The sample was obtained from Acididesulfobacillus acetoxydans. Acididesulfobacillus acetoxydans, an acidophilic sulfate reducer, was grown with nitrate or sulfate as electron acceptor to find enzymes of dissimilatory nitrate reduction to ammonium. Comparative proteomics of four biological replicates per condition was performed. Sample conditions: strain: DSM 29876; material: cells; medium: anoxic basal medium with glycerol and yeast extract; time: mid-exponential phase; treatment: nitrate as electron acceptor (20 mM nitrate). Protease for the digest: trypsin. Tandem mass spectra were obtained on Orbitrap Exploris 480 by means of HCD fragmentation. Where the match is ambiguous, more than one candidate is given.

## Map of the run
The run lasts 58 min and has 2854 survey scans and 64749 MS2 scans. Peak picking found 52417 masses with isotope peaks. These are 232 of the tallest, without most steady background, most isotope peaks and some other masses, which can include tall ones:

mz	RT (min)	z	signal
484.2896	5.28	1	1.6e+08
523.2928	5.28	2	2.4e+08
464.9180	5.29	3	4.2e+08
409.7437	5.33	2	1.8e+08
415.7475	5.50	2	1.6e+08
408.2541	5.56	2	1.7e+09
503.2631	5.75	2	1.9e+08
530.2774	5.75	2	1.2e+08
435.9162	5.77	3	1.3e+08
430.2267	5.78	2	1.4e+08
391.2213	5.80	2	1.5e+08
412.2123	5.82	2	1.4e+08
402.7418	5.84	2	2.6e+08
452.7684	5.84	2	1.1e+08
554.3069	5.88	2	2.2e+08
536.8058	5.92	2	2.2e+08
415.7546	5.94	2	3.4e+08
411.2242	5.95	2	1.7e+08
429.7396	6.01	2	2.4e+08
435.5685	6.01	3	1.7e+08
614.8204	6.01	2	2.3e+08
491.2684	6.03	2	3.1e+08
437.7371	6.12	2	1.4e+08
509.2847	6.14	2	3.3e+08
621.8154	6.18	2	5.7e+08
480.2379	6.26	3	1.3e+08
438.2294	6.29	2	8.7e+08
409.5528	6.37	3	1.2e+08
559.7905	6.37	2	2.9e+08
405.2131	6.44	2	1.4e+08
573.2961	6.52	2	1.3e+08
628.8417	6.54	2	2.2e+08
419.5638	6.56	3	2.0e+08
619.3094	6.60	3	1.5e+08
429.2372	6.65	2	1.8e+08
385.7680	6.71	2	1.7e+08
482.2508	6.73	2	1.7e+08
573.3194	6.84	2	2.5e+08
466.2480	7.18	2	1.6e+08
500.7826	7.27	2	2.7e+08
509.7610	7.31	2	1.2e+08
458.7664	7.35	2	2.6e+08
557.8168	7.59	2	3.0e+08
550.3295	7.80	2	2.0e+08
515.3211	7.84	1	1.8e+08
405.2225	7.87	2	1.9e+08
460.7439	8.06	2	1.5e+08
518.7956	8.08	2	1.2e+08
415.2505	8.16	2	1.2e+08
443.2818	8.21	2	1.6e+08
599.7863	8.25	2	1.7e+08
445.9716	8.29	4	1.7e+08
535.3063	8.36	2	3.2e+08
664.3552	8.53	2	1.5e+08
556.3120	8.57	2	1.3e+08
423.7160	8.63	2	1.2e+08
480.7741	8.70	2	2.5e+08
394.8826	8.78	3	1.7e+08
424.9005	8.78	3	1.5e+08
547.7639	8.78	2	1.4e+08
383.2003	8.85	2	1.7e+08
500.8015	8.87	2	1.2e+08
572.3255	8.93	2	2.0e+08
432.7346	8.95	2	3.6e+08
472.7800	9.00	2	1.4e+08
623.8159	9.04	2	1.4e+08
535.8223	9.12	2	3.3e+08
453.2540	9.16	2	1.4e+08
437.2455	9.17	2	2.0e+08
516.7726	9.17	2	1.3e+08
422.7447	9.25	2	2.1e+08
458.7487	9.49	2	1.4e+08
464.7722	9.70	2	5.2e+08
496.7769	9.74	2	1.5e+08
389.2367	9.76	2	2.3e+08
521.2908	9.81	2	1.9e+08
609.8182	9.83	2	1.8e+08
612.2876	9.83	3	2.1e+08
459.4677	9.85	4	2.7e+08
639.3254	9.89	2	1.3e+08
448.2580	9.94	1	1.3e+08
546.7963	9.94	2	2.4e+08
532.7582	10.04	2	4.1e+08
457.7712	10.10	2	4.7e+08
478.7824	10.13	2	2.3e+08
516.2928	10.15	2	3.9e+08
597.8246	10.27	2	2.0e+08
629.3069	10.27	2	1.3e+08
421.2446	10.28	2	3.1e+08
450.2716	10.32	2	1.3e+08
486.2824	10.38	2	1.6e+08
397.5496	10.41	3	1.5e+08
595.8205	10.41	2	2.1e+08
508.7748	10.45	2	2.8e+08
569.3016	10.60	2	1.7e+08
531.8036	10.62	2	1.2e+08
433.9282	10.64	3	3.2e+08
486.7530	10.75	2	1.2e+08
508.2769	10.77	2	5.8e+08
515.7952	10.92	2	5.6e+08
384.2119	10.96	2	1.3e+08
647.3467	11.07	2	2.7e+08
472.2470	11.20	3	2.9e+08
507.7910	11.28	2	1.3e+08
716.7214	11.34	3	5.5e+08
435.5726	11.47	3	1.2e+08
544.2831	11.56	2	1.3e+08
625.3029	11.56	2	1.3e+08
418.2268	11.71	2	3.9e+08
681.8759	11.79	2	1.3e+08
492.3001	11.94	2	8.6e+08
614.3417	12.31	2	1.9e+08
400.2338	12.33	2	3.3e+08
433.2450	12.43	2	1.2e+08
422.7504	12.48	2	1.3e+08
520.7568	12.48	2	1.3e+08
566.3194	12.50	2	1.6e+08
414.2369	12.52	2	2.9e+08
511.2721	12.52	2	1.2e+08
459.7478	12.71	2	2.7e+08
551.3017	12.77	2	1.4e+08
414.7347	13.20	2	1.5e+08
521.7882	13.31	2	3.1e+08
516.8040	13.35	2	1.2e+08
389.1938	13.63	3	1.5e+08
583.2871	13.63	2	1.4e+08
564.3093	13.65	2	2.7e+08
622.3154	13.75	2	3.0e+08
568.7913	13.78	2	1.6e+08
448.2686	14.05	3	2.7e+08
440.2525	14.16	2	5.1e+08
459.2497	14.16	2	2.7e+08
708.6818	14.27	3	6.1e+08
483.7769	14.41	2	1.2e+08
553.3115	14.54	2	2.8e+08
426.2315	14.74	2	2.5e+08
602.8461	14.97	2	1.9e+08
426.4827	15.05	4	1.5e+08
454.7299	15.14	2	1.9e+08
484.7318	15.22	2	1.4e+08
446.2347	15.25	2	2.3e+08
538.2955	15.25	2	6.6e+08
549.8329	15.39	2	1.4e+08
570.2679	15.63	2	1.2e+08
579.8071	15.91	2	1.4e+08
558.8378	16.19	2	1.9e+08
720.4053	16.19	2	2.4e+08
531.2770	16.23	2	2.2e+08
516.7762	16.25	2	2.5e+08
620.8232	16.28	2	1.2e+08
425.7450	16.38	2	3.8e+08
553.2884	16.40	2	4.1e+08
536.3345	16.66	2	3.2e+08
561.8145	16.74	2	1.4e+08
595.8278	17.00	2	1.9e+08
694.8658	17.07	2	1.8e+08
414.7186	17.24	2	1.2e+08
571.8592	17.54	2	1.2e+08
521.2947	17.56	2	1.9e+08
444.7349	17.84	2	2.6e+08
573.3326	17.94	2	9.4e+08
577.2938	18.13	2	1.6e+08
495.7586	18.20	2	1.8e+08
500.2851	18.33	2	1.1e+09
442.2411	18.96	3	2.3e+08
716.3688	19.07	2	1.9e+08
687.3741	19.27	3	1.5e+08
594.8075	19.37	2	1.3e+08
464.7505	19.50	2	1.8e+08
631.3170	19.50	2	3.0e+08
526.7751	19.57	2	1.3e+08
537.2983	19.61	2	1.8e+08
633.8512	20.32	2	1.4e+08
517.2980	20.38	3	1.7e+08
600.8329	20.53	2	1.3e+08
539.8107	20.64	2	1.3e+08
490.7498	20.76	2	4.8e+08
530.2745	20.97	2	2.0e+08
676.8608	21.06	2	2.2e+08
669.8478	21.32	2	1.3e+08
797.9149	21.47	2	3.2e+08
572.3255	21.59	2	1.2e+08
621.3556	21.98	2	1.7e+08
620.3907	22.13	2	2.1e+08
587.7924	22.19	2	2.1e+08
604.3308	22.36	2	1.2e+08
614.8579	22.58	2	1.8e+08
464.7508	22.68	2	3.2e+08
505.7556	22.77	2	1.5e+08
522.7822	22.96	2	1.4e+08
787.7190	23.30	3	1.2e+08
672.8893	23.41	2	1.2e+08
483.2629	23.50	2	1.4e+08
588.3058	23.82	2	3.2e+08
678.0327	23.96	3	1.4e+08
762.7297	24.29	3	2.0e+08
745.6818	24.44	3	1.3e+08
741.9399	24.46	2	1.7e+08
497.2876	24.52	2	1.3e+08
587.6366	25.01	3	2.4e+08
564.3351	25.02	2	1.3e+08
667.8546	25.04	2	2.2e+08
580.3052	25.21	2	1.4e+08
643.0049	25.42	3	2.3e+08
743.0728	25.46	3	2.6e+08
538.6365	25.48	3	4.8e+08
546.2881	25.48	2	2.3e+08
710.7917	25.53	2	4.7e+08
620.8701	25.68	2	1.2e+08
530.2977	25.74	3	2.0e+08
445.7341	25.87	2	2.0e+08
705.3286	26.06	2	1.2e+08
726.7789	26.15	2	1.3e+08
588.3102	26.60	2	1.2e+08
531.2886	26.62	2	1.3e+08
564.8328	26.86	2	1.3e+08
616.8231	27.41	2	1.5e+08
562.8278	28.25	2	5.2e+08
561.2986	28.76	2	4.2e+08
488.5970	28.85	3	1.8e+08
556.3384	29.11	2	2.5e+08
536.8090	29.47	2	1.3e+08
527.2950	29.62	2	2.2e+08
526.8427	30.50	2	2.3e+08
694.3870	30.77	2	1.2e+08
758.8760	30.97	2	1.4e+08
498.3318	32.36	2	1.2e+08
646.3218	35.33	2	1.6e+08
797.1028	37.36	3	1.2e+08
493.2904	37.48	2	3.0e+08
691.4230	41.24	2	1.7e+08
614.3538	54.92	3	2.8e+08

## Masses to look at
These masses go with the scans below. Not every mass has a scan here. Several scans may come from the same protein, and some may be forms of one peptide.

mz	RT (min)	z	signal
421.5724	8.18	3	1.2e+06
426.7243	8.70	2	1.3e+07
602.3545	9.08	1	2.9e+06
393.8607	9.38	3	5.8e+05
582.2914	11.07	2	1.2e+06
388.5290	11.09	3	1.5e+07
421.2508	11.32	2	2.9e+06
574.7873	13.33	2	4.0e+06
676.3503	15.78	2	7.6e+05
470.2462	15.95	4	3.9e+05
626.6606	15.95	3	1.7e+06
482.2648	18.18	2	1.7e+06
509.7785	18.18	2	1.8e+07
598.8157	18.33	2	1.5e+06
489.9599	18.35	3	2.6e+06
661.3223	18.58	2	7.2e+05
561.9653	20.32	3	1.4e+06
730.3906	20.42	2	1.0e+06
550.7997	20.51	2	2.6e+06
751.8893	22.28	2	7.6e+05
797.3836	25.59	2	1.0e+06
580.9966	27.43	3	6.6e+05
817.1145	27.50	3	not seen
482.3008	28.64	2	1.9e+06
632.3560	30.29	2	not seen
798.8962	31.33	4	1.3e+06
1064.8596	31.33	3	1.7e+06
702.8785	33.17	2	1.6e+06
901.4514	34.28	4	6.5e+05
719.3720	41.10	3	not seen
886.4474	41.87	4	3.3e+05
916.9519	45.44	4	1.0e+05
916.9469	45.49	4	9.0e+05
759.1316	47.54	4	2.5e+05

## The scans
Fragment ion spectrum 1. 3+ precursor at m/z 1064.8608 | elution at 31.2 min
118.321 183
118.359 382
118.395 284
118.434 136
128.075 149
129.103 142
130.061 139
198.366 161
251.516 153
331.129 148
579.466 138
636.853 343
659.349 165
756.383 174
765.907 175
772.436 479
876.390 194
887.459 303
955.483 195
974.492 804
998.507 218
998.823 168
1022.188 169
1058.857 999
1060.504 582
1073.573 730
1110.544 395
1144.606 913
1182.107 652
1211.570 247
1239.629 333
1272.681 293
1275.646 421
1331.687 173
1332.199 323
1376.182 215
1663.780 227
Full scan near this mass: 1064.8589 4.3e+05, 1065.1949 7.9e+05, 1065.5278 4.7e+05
Candidate: EAENSLADYRAQLSDQEKAVSDLQENLR
Est. probability: 0.90
Other candidates: none
Protein: PspA/IM30 family (DEACI_2451, A0A8S0WGD1)
Fragment ions: 331.13 int ENS, 636.85 y11++, 659.35 y5, 756.38 y13-H2O++, 772.44 y6, 887.46 y7, 974.49 y8, 1058.86 prec-H2O+++, 1060.50 b19++, 1073.57 y9, 1144.61 y10, 1182.11 y20++, 1239.63 y21++, 1272.68 y11, 1331.69 y23++, 1332.20 y23++ isotope, 1663.78 b15

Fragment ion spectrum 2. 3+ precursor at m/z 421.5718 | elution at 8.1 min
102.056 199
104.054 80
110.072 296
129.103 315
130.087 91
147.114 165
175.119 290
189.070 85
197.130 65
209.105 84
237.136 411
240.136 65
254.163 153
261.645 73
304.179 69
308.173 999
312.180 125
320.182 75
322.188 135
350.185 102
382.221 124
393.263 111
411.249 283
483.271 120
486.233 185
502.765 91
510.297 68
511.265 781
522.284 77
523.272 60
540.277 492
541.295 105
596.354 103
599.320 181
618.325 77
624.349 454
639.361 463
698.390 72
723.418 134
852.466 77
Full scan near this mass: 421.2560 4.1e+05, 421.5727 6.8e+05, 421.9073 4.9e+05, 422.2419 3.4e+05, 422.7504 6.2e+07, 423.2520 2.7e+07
Candidate: RPQEIVEVHR
Est. probability: 0.99
Other candidates: none
Protein: Chorismate dehydratase (mqnA, A0A8S0WXP0)
Fragment ions: 102.06 immonium E, 110.07 immonium H, 175.12 y1, 237.14 b2-NH3, 254.16 b2, 261.65 y4-H2O++, 312.18 y2, 320.18 y5++, 382.22 b3, 411.25 y3, 483.27 a4, 511.27 b4, 522.28 y4-H2O, 523.27 y4-NH3, 596.35 a5, 624.35 b5, 639.36 y5, 723.42 b6, 852.47 b7

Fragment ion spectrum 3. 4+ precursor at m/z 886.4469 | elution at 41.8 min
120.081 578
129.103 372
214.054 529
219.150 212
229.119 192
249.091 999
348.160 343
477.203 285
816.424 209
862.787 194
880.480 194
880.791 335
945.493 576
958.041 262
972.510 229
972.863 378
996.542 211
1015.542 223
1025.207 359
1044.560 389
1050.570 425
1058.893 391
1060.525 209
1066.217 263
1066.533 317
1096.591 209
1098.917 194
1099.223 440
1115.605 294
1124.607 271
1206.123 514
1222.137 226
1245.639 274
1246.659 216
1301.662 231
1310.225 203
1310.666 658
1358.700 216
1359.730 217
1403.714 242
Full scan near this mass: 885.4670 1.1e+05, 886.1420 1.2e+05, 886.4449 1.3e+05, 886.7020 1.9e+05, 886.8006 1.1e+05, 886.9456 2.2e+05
Candidate: TM[+15.9949]VEFNSVEDQFADLEKGKTAAAVEDELAQLK
Est. probability: 0.90
Other candidates: none
Protein: PspA/IM30 family (DEACI_2451, A0A8S0WGD1)
Fragment ions: 120.08 immonium F, 129.10 y1-H2O, 249.09 b2, 348.16 b3, 477.20 b4, 945.49 y8, 1044.56 y9, 1050.57 y20++, 1115.61 y10, 1245.64 y23++, 1301.66 y24-NH3++

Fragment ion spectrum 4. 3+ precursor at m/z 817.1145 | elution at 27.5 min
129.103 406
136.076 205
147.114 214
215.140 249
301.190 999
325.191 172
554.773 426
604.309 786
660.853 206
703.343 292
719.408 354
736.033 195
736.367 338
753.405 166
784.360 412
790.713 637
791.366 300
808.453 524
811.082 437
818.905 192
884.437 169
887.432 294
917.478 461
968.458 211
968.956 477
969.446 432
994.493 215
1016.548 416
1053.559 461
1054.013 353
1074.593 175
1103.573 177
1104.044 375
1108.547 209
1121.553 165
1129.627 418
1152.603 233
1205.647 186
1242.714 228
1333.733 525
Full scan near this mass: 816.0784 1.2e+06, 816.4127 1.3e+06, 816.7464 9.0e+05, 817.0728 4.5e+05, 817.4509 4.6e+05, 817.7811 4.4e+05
Candidate: SGRPEGEAPLNVLLVEDDRAIAK
Est. probability: 0.90
Other candidates: none
Protein: Stage 0 sporulation protein A homolog (DEACI_0040, A0A8S0W1K0)
Fragment ions: 129.10 y1-H2O, 147.11 y1, 325.19 int PLN, 554.77 b11++, 604.31 b12++, 660.85 b13++, 719.41 y13-H2O++, 784.36 b8, 917.48 y8, 994.49 b10, 1016.55 y9, 1108.55 b11, 1129.63 y10, 1242.71 y11

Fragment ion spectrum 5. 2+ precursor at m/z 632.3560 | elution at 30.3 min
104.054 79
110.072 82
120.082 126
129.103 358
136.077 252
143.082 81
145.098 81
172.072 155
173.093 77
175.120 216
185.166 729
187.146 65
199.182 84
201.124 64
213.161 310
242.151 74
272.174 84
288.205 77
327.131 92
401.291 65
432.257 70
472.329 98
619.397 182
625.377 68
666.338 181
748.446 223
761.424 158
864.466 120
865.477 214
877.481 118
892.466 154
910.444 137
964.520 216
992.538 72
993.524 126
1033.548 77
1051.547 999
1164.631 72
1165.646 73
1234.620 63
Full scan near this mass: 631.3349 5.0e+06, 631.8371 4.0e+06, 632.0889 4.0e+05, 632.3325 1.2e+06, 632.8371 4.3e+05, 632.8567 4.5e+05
Candidate: VLSSEEFALLR
Est. probability: 0.99
Other candidates: none
Protein: ATP-dependent helicase/deoxyribonuclease subunit B (DEACI_2475, A0A8S0XBZ3)
Fragment ions: 120.08 immonium F, 175.12 y1, 185.17 a2, 201.12 int LS, 213.16 b2, 288.21 y2, 401.29 y3, 472.33 y4, 619.40 y5, 748.45 y6, 877.48 y7, 964.52 y8, 1033.55 y9-H2O, 1051.55 y9, 1164.63 y10

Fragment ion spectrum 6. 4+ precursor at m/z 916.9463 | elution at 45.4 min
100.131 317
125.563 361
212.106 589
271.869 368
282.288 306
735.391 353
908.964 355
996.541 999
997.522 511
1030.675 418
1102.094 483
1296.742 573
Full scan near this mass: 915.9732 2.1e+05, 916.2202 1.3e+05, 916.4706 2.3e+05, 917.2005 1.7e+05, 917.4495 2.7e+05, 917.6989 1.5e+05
Candidate: M[+15.9949]ENANEKNTNGENPNPDLEQIVFNLVLHGGNAR
Est. probability: 0.60
Other candidates: none
Protein: PTS system, Lactose/Cellobiose specific IIA subunit (DEACI_3466, A0A8S0Y4J5), if the peptide is right
Fragment ions: 996.54 y18++, 1102.09 y20++, 1296.74 y12

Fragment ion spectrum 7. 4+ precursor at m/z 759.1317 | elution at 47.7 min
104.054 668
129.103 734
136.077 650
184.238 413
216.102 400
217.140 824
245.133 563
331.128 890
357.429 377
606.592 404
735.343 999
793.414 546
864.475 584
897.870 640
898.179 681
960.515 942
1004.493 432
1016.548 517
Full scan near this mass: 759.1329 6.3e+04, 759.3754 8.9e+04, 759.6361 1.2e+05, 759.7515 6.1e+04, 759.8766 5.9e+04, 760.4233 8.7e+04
Candidate: not identified

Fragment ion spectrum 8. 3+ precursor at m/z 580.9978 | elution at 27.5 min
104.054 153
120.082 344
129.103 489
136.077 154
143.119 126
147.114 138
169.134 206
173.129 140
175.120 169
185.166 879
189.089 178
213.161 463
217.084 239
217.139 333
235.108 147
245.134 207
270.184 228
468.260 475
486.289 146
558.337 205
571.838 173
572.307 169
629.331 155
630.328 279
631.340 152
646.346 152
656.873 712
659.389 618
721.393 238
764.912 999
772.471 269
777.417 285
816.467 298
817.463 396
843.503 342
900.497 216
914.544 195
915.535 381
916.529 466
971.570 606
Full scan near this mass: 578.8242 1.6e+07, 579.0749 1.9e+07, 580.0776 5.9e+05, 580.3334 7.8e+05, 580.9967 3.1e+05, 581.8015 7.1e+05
Candidate: VLSEGGGGLGAALGELGKR
Est. probability: 0.99
Other candidates: none
Protein: ATP-dependent helicase/deoxyribonuclease subunit B (DEACI_2475, A0A8S0XBZ3)
Fragment ions: 175.12 y1, 185.17 a2, 189.09 int SE-CO, 213.16 b2, 217.08 int SE, 486.29 y10++, 656.87 y15++, 659.39 y6, 721.39 y16++, 764.91 y17++, 772.47 y7, 843.50 y8, 914.54 y9, 971.57 y10

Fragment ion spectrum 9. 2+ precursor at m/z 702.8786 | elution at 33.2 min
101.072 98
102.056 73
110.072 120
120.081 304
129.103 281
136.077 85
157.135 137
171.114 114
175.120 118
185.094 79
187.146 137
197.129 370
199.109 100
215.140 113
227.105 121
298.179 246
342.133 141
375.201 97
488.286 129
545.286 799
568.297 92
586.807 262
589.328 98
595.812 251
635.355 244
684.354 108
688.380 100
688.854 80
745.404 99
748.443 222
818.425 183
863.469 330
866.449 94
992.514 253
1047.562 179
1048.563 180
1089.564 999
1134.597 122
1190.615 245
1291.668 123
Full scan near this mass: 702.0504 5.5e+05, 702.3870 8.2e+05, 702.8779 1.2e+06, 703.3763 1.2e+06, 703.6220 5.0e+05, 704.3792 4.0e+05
Candidate: ITTPEDLFLAER
Est. probability: 0.99
Other candidates: none
Protein: Bifunctional enzyme IspD/IspF (ispDF, A0A8S0W1W6)
Fragment ions: 102.06 immonium E, 120.08 immonium F, 171.11 int TP-CO, 175.12 y1, 187.15 a2, 197.13 b2-H2O, 199.11 int TP, 215.14 b2, 227.11 int PE, 298.18 b3-H2O, 342.13 int PED, 375.20 y3, 488.29 y4, 545.29 y9++, 586.81 y10-H2O++, 595.81 y10++, 635.36 y5, 748.44 y6, 863.47 y7, 992.51 y8, 1089.56 y9, 1190.62 y10, 1291.67 y11

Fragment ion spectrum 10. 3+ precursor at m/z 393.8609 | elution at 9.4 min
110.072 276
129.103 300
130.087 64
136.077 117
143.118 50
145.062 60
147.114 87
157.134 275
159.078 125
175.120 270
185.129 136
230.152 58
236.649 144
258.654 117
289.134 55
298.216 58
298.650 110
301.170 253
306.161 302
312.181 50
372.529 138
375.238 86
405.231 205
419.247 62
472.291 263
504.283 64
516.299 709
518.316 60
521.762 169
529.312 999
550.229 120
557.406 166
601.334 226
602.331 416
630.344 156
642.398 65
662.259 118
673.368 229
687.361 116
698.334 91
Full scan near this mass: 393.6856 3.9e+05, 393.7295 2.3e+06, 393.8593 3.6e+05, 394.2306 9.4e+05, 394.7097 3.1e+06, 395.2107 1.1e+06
Candidate: M[+15.9949]ERDNLVMR
Est. probability: 0.90
Other candidates: none
Protein: PspA/IM30 family (DEACI_2451, A0A8S0WGD1)
Fragment ions: 175.12 y1, 289.13 y2-NH3, 306.16 y2, 372.53 prec-CH4SO+++, 405.23 y3, 518.32 y4, 662.26 b5
Looks chimeric with: TGNPIMR (2+, m/z 394.71): 159.08 b2, 419.25 y3, 516.30 y4, 630.34 y5, 687.36 y6

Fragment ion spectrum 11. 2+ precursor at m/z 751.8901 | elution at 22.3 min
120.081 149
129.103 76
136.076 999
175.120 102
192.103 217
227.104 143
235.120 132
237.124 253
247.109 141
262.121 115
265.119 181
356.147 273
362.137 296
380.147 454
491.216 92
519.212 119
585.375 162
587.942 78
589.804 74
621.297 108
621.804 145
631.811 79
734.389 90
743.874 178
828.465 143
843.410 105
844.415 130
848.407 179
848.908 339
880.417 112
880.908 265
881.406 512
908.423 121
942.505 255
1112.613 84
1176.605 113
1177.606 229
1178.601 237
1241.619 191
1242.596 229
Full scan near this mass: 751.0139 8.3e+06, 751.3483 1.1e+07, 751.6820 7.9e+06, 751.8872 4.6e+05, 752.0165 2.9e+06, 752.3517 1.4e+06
Candidate: FNEGLNGGEPLTVR
Est. probability: 0.90
Other candidates: none
Protein: ATP-dependent helicase/deoxyribonuclease subunit B (DEACI_2475, A0A8S0XBZ3)
Fragment ions: 120.08 immonium F, 175.12 y1, 262.12 b2, 585.38 y5, 828.47 y8, 942.51 y9, 1112.61 y11

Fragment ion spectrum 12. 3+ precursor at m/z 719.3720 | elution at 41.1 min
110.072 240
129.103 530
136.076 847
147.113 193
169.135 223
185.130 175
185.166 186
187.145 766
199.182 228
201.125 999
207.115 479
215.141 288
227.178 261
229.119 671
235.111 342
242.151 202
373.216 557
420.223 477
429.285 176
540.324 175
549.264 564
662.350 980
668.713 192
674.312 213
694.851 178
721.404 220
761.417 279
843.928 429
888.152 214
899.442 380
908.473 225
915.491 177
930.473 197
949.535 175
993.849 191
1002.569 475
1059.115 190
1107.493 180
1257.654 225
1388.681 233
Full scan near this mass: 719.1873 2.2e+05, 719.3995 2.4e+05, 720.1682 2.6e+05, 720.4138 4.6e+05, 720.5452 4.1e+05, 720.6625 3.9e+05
Candidate: DLLQANIMDIVNKAEDPEK
Est. probability: 0.90
Other candidates: none
Protein: PspA/IM30 family (DEACI_2451, A0A8S0WGD1)
Fragment ions: 129.10 y1-H2O, 147.11 y1, 201.13 a2, 229.12 b2, 373.22 y3, 694.85 y12++, 761.42 b14-H2O++, 843.93 y15++, 899.44 y16-NH3++, 930.47 y8, 1257.65 y11, 1388.68 y12

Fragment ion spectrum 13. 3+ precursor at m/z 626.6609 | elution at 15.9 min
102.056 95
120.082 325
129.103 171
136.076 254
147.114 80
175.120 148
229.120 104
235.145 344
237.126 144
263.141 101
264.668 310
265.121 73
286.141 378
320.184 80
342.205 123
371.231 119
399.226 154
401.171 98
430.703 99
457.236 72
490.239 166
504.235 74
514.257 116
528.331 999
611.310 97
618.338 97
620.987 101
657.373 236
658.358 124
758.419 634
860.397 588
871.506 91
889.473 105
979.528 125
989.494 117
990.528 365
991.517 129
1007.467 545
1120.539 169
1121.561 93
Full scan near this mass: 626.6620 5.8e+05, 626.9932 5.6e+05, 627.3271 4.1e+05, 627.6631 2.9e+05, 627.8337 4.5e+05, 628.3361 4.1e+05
Candidate: MIRQESDFLTEPAGKR
Est. probability: 0.90
Other candidates: none
Protein: Bifunctional enzyme IspD/IspF (ispDF, A0A8S0W1W6)
Fragment ions: 102.06 immonium E, 120.08 immonium F, 175.12 y1, 264.67 y5++, 320.18 y6-H2O++, 430.70 b7++, 504.24 b8++, 528.33 y5, 611.31 b10++, 620.99 prec-NH3+++, 657.37 y6, 758.42 y7, 860.40 b7, 871.51 y8, 1007.47 b8

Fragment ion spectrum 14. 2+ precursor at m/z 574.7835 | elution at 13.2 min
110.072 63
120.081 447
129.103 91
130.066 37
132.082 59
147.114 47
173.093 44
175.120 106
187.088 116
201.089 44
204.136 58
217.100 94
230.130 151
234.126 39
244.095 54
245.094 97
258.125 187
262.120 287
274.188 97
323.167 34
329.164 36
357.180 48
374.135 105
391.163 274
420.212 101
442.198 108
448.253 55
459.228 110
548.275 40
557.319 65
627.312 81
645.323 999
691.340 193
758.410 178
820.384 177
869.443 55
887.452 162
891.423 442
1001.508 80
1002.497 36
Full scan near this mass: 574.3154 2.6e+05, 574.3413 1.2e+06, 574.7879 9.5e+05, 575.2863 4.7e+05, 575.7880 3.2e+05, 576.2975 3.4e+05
Candidate: FNELPQTDGK
Est. probability: 0.99
Other candidates: none
Protein: Phosphoserine aminotransferase (serC, A0A8S0XUR1)
Fragment ions: 120.08 immonium F, 129.10 y1-H2O, 147.11 y1, 204.14 y2, 234.13 a2, 244.10 int NE, 245.09 b2-NH3, 262.12 b2, 323.17 y6++, 357.18 int NEL, 374.14 b3-NH3, 391.16 b3, 420.21 y4, 442.20 int PQTD, 548.28 y5, 627.31 y6-H2O, 645.32 y6, 758.41 y7, 869.44 y8-H2O, 887.45 y8, 1001.51 y9
Looks chimeric with: AWAEGADSVSR (2+, m/z 574.77): 175.12 y1, 258.13 b2, 329.16 b3, 448.25 y4, 691.34 y7, 820.38 y8, 891.42 y9

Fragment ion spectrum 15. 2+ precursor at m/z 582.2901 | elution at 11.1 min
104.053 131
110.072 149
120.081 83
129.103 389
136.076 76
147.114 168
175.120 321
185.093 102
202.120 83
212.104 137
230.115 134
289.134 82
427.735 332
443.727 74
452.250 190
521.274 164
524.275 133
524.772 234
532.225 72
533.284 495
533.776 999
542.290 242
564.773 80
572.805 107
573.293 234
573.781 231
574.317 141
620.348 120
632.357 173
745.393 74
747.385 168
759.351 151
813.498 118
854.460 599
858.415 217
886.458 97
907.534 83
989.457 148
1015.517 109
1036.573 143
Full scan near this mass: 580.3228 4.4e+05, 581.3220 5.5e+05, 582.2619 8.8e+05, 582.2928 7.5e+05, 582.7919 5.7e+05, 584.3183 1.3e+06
Candidate: MERDNLVMR
Est. probability: 0.99
Other candidates: none
Protein: PspA/IM30 family (DEACI_2451, A0A8S0WGD1)
Fragment ions: 104.05 immonium M, 175.12 y1, 289.13 y2-NH3, 443.73 y7-NH3++, 452.25 y7++, 532.23 b4, 573.29 prec-H2O++, 573.78 prec-NH3++, 632.36 y5, 747.39 y6, 759.35 b6, 858.42 b7, 886.46 y7-NH3, 989.46 b8, 1015.52 y8-NH3

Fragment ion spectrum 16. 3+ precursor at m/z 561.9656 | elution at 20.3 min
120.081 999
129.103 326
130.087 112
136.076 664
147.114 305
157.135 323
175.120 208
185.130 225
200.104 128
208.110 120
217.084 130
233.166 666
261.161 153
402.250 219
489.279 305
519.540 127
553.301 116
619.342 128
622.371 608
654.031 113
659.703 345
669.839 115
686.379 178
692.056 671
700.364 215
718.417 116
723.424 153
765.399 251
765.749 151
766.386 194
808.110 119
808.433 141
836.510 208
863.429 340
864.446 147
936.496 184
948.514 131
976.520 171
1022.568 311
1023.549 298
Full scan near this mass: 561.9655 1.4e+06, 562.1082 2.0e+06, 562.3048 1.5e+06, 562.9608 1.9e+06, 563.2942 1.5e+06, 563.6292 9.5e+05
Candidate: FLSENAGELTPHQLK
Est. probability: 0.90
Other candidates: none
Protein: Uncharacterized protein (DEACI_2462, A0A8S0VXD1)
Fragment ions: 120.08 immonium F, 129.10 y1-H2O, 130.09 y1-NH3, 147.11 y1, 233.17 a2, 261.16 b2, 622.37 y5, 723.42 y6, 836.51 y7, 948.51 y8-NH3, 1022.57 y9

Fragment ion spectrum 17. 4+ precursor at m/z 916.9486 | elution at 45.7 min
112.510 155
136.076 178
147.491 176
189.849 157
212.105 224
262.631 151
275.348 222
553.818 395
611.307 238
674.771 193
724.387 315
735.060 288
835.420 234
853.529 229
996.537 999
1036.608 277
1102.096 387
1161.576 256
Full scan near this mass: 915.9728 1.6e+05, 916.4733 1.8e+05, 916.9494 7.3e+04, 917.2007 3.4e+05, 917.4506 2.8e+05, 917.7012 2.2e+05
Candidate: M[+15.9949]ENANEKNTNGENPNPDLEQIVFNLVLHGGNAR
Est. probability: 0.60
Other candidates: none
Protein: PTS system, Lactose/Cellobiose specific IIA subunit (DEACI_3466, A0A8S0Y4J5), if the peptide is right
Fragment ions: 212.11 int NP, 611.31 y6, 674.77 b12++, 724.39 y7, 735.06 y20+++, 996.54 y18++, 1102.10 y20++

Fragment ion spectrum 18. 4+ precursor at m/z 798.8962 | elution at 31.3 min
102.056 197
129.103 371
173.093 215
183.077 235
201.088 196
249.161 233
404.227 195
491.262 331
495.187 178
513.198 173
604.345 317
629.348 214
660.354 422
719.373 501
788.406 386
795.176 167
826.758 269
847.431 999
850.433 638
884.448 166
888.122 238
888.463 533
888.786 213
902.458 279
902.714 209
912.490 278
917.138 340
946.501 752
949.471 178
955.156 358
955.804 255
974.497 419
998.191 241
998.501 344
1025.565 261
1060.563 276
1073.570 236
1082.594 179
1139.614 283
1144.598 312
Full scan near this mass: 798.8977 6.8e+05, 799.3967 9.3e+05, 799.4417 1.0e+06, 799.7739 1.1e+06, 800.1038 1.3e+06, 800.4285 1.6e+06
Same neutral mass as scan 1, in a different charge state and at about the same time. Recurring here: scan 1's y8, y9 and y10.
Candidate: EAENSLADYRAQLSDQEKAVSDLQENLR
Est. probability: 0.90
Other candidates: none
Protein: PspA/IM30 family (DEACI_2451, A0A8S0WGD1)
Fragment ions: 102.06 a1, 173.09 a2, 183.08 b2-H2O, 201.09 b2, 513.20 b5-H2O, 788.41 y20+++, 826.76 y21+++, 850.43 y22+++, 888.12 y23+++, 888.46 y23+++ isotope, 917.14 y24+++, 955.16 y25+++, 974.50 y8, 1073.57 y9, 1144.60 y10
Looks chimeric with: IYGSKTYVLGGPTLVQDISGATR (3+, m/z 799.44): 404.23 y4, 491.26 y5, 604.35 y6, 719.37 y7, 847.43 y8, 912.49 b8, 946.50 y9, 1082.59 b10, 1139.61 b11

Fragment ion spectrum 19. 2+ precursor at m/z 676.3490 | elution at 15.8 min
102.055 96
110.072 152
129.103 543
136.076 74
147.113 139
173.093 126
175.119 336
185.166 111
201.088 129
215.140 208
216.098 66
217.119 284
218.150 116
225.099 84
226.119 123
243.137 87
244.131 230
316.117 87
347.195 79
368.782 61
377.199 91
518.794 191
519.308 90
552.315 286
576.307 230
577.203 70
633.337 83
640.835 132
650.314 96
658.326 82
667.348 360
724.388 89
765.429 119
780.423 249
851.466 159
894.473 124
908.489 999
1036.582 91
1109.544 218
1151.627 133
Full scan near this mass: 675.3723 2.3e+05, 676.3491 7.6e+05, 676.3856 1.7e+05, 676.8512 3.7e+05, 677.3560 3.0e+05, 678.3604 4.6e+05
Candidate: AEDKGALDYTIR
Est. probability: 0.99
Other candidates: none
Protein: Lyase citrate acyl carrier gamma chain citd signal direct (DEACI_2623, A0A8S0WGJ9)
Fragment ions: 102.06 immonium E, 136.08 immonium Y, 173.09 a2, 175.12 y1, 201.09 b2, 215.14 int TI, 244.13 int DK, 316.12 b3, 518.79 y9++, 552.32 y4, 576.31 y10++, 640.84 y11++, 650.31 y5-NH3, 667.35 y5, 780.42 y6, 851.47 y7, 908.49 y8, 1036.58 y9, 1151.63 y10

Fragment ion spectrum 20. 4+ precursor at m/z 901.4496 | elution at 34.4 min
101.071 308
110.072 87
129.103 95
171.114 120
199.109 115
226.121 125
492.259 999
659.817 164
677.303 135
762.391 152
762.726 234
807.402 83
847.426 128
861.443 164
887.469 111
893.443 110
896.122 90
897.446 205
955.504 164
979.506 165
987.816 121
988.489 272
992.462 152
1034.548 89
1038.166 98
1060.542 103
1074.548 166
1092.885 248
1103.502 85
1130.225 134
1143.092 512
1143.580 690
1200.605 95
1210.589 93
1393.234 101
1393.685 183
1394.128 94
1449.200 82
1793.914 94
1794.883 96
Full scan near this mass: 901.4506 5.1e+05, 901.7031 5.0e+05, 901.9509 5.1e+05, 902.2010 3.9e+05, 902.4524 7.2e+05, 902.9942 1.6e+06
Candidate: TPQPAFPAQHQDPPGLESLMNPRPLFEDPGYR
Est. probability: 0.60
Other candidates: none
Protein: General stress protein 39 (DEACI_1581, A0A8S0XBU5), if the peptide is right
Fragment ions: 101.07 immonium Q, 110.07 immonium H, 171.11 a2, 199.11 b2, 492.26 y4, 659.82 b12++, 677.30 int PAQHQD, 762.39 y20+++, 762.73 y20+++ isotope, 897.45 b17-H2O++, 987.82 y26+++, 1060.54 y28+++, 1092.89 y29+++, 1143.09 y20++, 1143.58 b31+++, 1200.61 y21++, 1794.88 b17-NH3

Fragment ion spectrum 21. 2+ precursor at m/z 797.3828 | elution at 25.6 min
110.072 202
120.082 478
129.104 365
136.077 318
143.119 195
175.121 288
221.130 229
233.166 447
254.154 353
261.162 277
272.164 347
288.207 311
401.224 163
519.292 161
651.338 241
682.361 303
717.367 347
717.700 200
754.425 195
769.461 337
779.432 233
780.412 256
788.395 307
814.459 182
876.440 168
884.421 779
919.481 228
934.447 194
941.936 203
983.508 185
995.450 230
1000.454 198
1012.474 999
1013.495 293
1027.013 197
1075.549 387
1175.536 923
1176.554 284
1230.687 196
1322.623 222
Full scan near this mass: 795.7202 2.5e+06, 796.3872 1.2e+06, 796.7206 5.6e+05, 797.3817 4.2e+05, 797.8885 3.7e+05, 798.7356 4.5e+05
Candidate: GITFYQSDYTSGVR
Est. probability: 0.99
Other candidates: none
Protein: ResB protein (DEACI_1030, A0A8S0XVJ1)
Fragment ions: 120.08 immonium F, 136.08 immonium Y, 143.12 a2, 175.12 y1, 254.15 b3-H2O, 272.16 b3, 401.22 b4-H2O, 519.29 y5, 682.36 y6, 788.40 prec-H2O++, 884.42 y8, 995.45 y9-NH3, 1012.47 y9, 1175.54 y10, 1176.55 b10, 1322.62 y11

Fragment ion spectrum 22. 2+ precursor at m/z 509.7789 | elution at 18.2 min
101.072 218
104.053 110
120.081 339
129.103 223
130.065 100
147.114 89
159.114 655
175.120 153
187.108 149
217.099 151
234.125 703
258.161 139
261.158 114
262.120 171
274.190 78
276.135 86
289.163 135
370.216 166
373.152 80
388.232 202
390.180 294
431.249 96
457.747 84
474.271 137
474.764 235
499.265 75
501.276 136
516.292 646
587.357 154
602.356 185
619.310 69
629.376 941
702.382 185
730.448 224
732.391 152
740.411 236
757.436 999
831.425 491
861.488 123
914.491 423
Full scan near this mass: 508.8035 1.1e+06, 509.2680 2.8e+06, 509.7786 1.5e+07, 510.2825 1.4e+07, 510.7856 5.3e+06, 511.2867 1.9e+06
Candidate: NFQIQVNR
Est. probability: 0.99
Other candidates: none
Protein: PspA/IM30 family (DEACI_2451, A0A8S0WGD1)
Fragment ions: 101.07 immonium Q, 120.08 immonium F, 175.12 y1, 234.13 a2, 262.12 b2, 276.14 int FQ, 289.16 y2, 373.15 b3-NH3, 388.23 y3, 390.18 b3, 499.27 y4-NH3, 516.29 y4, 629.38 y5, 740.41 y6-NH3, 757.44 y6

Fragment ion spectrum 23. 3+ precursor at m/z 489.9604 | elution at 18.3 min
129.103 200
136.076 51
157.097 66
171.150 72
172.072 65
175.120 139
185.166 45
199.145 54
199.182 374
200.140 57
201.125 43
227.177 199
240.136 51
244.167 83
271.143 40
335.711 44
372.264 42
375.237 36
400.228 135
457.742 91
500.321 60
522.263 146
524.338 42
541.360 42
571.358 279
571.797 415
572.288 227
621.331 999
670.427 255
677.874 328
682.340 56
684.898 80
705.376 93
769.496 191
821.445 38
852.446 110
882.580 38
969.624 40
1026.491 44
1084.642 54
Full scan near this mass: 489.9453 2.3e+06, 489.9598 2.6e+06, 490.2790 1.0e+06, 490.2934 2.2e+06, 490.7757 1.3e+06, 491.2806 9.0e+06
Candidate: VGNLDSIVVAQKPK
Est. probability: 0.99
Other candidates: none
Protein: Bifunctional enzyme IspD/IspF (ispDF, A0A8S0W1W6)
Fragment ions: 129.10 a2, 157.10 b2, 244.17 y2, 271.14 b3, 372.26 y3, 500.32 y4, 571.36 y5, 670.43 y6, 682.34 b7-NH3, 684.90 y13++, 769.50 y7, 882.58 y8, 969.62 y9, 1084.64 y10

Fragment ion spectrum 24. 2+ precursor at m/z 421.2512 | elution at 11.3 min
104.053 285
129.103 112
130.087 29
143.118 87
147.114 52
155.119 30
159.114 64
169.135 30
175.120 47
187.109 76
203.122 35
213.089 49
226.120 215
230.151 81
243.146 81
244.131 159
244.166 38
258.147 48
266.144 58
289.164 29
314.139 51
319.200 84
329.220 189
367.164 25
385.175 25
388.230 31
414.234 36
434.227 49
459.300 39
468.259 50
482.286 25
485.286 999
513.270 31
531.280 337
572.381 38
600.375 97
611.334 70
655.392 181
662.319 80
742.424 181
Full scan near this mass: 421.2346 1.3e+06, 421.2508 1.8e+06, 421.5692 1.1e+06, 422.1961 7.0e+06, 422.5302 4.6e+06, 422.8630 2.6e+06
Candidate: VSGIPVGGR
Est. probability: 0.99
Other candidates: none
Protein: Bifunctional enzyme IspD/IspF (ispDF, A0A8S0W1W6)
Fragment ions: 159.11 a2, 175.12 y1, 187.11 b2, 226.12 b3-H2O, 243.15 y5++, 244.13 b3, 258.15 int SGI, 289.16 y3, 388.23 y4, 468.26 y5-NH3, 485.29 y5, 655.39 y7, 742.42 y8
Looks chimeric with: TKSGIIMPDTAK (3+, m/z 421.24): 147.11 y1, 230.15 b2, 319.20 y3, 434.23 y4, 531.28 y5, 600.38 b6, 662.32 y6

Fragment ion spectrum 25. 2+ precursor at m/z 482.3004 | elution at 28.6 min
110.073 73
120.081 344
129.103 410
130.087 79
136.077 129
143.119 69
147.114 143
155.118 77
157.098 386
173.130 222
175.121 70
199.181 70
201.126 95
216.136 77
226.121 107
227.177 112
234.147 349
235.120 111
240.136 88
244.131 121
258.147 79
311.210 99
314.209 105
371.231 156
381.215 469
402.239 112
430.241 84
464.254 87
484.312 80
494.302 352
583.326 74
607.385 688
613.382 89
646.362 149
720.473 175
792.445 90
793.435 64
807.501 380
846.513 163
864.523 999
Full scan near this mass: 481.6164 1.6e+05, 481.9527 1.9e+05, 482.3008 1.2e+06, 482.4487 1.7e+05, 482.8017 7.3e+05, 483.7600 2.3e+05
Candidate: VGSILLFSK
Est. probability: 0.99
Other candidates: none
Protein: Chorismate dehydratase (mqnA, A0A8S0WXP0)
Fragment ions: 120.08 immonium F, 129.10 a2, 130.09 y1-NH3, 147.11 y1, 157.10 b2, 173.13 int SI-CO, 199.18 int IL-CO, 201.13 int SI, 216.14 a3, 226.12 b3-H2O, 227.18 int IL, 234.15 y2, 240.14 int GSI-H2O, 244.13 b3, 258.15 int GSI, 314.21 int SIL, 371.23 int GSIL, 381.22 y3, 494.30 y4, 607.39 y5, 720.47 y6, 807.50 y7, 846.51 y8-H2O, 864.52 y8

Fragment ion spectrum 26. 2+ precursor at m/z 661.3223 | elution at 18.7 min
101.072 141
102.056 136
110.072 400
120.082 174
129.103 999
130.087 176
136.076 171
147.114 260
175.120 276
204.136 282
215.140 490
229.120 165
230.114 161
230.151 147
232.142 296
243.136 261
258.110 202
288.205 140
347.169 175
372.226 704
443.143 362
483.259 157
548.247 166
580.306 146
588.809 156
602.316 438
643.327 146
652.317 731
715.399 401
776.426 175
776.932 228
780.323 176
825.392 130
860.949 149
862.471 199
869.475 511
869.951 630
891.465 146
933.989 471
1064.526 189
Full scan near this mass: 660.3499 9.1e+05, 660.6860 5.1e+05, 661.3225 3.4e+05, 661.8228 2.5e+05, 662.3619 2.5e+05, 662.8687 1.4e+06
Candidate: QESDFLTEPAGK
Est. probability: 0.99
Other candidates: none
Protein: Bifunctional enzyme IspD/IspF (ispDF, A0A8S0W1W6)
Fragment ions: 101.07 a1, 102.06 immonium E, 120.08 immonium F, 129.10 y1-H2O, 130.09 y1-NH3, 147.11 y1, 204.14 y2, 230.11 a2, 258.11 b2, 372.23 y4, 443.14 b4-NH3, 483.26 y5-H2O, 602.32 y6, 652.32 prec-H2O++, 715.40 y7, 862.47 y8, 1064.53 y10

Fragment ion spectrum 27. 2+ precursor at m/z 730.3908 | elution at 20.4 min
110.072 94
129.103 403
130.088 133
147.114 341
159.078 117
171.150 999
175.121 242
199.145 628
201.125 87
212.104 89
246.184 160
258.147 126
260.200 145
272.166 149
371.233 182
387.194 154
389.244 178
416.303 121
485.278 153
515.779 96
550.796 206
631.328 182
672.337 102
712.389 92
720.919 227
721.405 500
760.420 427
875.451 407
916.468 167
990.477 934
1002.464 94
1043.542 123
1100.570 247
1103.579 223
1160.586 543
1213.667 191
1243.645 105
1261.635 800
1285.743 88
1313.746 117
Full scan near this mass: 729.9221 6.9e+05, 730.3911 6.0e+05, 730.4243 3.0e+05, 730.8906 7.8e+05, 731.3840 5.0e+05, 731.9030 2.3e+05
Candidate: VVTGLDDGTNVEIK
Est. probability: 0.99
Other candidates: none
Protein: Biotin-lipoyl like (DEACI_0136, A0A8S0X2V0)
Fragment ions: 129.10 y1-H2O, 130.09 y1-NH3, 147.11 y1, 159.08 int TG, 171.15 a2, 199.15 b2, 201.13 int VT, 258.15 int VTG, 260.20 y2, 371.23 y3-H2O, 389.24 y3, 631.33 y12++, 672.34 y13-NH3++, 760.42 y7, 875.45 y8, 990.48 y9, 1103.58 y10, 1160.59 y11, 1243.65 y12-H2O, 1261.64 y12

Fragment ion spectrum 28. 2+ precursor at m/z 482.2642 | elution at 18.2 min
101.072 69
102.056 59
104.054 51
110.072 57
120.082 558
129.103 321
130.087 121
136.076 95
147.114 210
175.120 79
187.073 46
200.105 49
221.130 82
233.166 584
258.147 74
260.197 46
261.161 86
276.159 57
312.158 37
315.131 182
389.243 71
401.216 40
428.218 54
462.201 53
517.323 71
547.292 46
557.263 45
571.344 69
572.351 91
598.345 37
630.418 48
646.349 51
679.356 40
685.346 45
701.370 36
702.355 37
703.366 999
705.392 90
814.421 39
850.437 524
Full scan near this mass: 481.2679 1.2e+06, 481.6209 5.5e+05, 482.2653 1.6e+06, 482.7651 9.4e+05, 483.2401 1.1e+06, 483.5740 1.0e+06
Candidate: LFGEQIEK
Est. probability: 0.99
Other candidates: none
Protein: Lyase citrate acyl carrier gamma chain citd signal direct (DEACI_2623, A0A8S0WGJ9)
Fragment ions: 101.07 immonium Q, 102.06 immonium E, 120.08 immonium F, 129.10 y1-H2O, 130.09 y1-NH3, 147.11 y1, 187.07 int GE, 233.17 a2, 258.15 y2-H2O, 261.16 b2, 276.16 y2, 315.13 int GEQ, 389.24 y3, 428.22 int GEQI, 462.20 int FGEQ, 646.35 y5, 685.35 y6-H2O, 703.37 y6, 850.44 y7

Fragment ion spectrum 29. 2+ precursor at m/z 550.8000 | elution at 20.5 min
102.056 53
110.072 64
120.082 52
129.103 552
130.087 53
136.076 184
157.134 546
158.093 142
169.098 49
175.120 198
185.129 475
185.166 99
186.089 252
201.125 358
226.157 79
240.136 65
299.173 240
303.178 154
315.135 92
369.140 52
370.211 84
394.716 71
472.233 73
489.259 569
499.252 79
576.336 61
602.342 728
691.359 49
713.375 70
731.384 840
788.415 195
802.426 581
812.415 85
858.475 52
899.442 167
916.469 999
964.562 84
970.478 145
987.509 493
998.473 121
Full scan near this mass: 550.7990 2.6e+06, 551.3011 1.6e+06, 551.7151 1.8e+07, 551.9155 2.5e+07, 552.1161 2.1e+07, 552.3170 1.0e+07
Candidate: LANAEIWQR
Est. probability: 0.99
Other candidates: none
Protein: ATP-dependent helicase/deoxyribonuclease subunit B (DEACI_2475, A0A8S0XBZ3)
Fragment ions: 102.06 immonium E, 157.13 a2, 158.09 y1-NH3, 175.12 y1, 185.13 b2, 186.09 int AN, 299.17 b3, 303.18 y2, 370.21 b4, 472.23 y3-NH3, 489.26 y3, 499.25 b5, 602.34 y4, 713.38 y5-H2O, 731.38 y5, 802.43 y6, 899.44 y7-NH3, 916.47 y7, 970.48 y8-NH3, 987.51 y8

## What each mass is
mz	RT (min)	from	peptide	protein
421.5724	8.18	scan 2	RPQEIVEVHR	mqnA
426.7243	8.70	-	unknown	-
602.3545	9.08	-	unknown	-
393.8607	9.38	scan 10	M[+15.9949]ERDNLVMR	PspA/IM30 family (A0A8S0WGD1)
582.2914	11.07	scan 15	MERDNLVMR	PspA/IM30 family (A0A8S0WGD1)
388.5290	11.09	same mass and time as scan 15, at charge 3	MERDNLVMR	PspA/IM30 family (A0A8S0WGD1)
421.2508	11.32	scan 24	VSGIPVGGR	ispDF
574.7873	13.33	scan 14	FNELPQTDGK	serC
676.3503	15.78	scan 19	AEDKGALDYTIR	Lyase citrate acyl carrier gamma chain citd signal direct (A0A8S0WGJ9)
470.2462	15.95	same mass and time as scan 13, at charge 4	MIRQESDFLTEPAGKR	ispDF
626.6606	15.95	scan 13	MIRQESDFLTEPAGKR	ispDF
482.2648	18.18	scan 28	LFGEQIEK	Lyase citrate acyl carrier gamma chain citd signal direct (A0A8S0WGJ9)
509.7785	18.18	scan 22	NFQIQVNR	PspA/IM30 family (A0A8S0WGD1)
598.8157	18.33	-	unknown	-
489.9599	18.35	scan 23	VGNLDSIVVAQKPK	ispDF
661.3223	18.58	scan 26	QESDFLTEPAGK	ispDF
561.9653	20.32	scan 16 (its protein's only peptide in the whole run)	FLSENAGELTPHQLK	Uncharacterized protein (A0A8S0VXD1) (rests on one peptide)
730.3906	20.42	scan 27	VVTGLDDGTNVEIK	Biotin-lipoyl like (A0A8S0X2V0)
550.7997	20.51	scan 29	LANAEIWQR	ATP-dependent helicase/deoxyribonuclease subunit B (A0A8S0XBZ3)
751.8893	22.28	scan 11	FNEGLNGGEPLTVR	ATP-dependent helicase/deoxyribonuclease subunit B (A0A8S0XBZ3)
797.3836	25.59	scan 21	GITFYQSDYTSGVR	ResB protein (A0A8S0XVJ1)
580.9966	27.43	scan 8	VLSEGGGGLGAALGELGKR	ATP-dependent helicase/deoxyribonuclease subunit B (A0A8S0XBZ3)
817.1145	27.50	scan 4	SGRPEGEAPLNVLLVEDDRAIAK	Stage 0 sporulation protein A homolog (A0A8S0W1K0)
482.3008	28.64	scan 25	VGSILLFSK	mqnA
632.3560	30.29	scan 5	VLSSEEFALLR	ATP-dependent helicase/deoxyribonuclease subunit B (A0A8S0XBZ3)
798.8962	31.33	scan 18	EAENSLADYRAQLSDQEKAVSDLQENLR	PspA/IM30 family (A0A8S0WGD1)
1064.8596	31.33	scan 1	EAENSLADYRAQLSDQEKAVSDLQENLR	PspA/IM30 family (A0A8S0WGD1)
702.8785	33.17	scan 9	ITTPEDLFLAER	ispDF
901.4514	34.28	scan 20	TPQPAFPAQHQDPPGLESLMNPRPLFEDPGYR (uncertain)	General stress protein 39 (A0A8S0XBU5), if the peptide is right
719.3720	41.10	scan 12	DLLQANIMDIVNKAEDPEK	PspA/IM30 family (A0A8S0WGD1)
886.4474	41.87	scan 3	TM[+15.9949]VEFNSVEDQFADLEKGKTAAAVEDELAQLK	PspA/IM30 family (A0A8S0WGD1)
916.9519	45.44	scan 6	M[+15.9949]ENANEKNTNGENPNPDLEQIVFNLVLHGGNAR (uncertain)	PTS system, Lactose/Cellobiose specific IIA subunit (A0A8S0Y4J5), if the peptide is right
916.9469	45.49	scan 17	M[+15.9949]ENANEKNTNGENPNPDLEQIVFNLVLHGGNAR (uncertain)	PTS system, Lactose/Cellobiose specific IIA subunit (A0A8S0Y4J5), if the peptide is right
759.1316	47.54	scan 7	unknown	-

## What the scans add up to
- Scans 1, 3, 10, 12, 15, 18 and 22: 5 peptides of PspA/IM30 family (DEACI_2451, A0A8S0WGD1). These scans cover residues 23-41, 56-63, 110-137, 148-156 and 201-232 of its 239 residues.
- Scans 2 and 25: 2 peptides of Chorismate dehydratase (mqnA, A0A8S0WXP0). These scans cover residues 76-84 and 188-197 of its 274 residues.
- Scans 5, 8, 11 and 29: 4 peptides of ATP-dependent helicase/deoxyribonuclease subunit B (DEACI_2475, A0A8S0XBZ3). These scans cover residues 75-93, 482-495, 1080-1090 and 1143-1151 of its 1182 residues.
- Scans 9, 13, 23, 24 and 26: 5 peptides of Bifunctional enzyme IspD/IspF (ispDF, A0A8S0W1W6). These scans cover residues 74-82, 212-223, 283-298 and 399-412 of its 477 residues.
- Scans 19 and 28: 2 peptides of Lyase citrate acyl carrier gamma chain citd signal direct (DEACI_2623, A0A8S0WGJ9). These scans cover residues 42-49 and 67-78 of its 90 residues.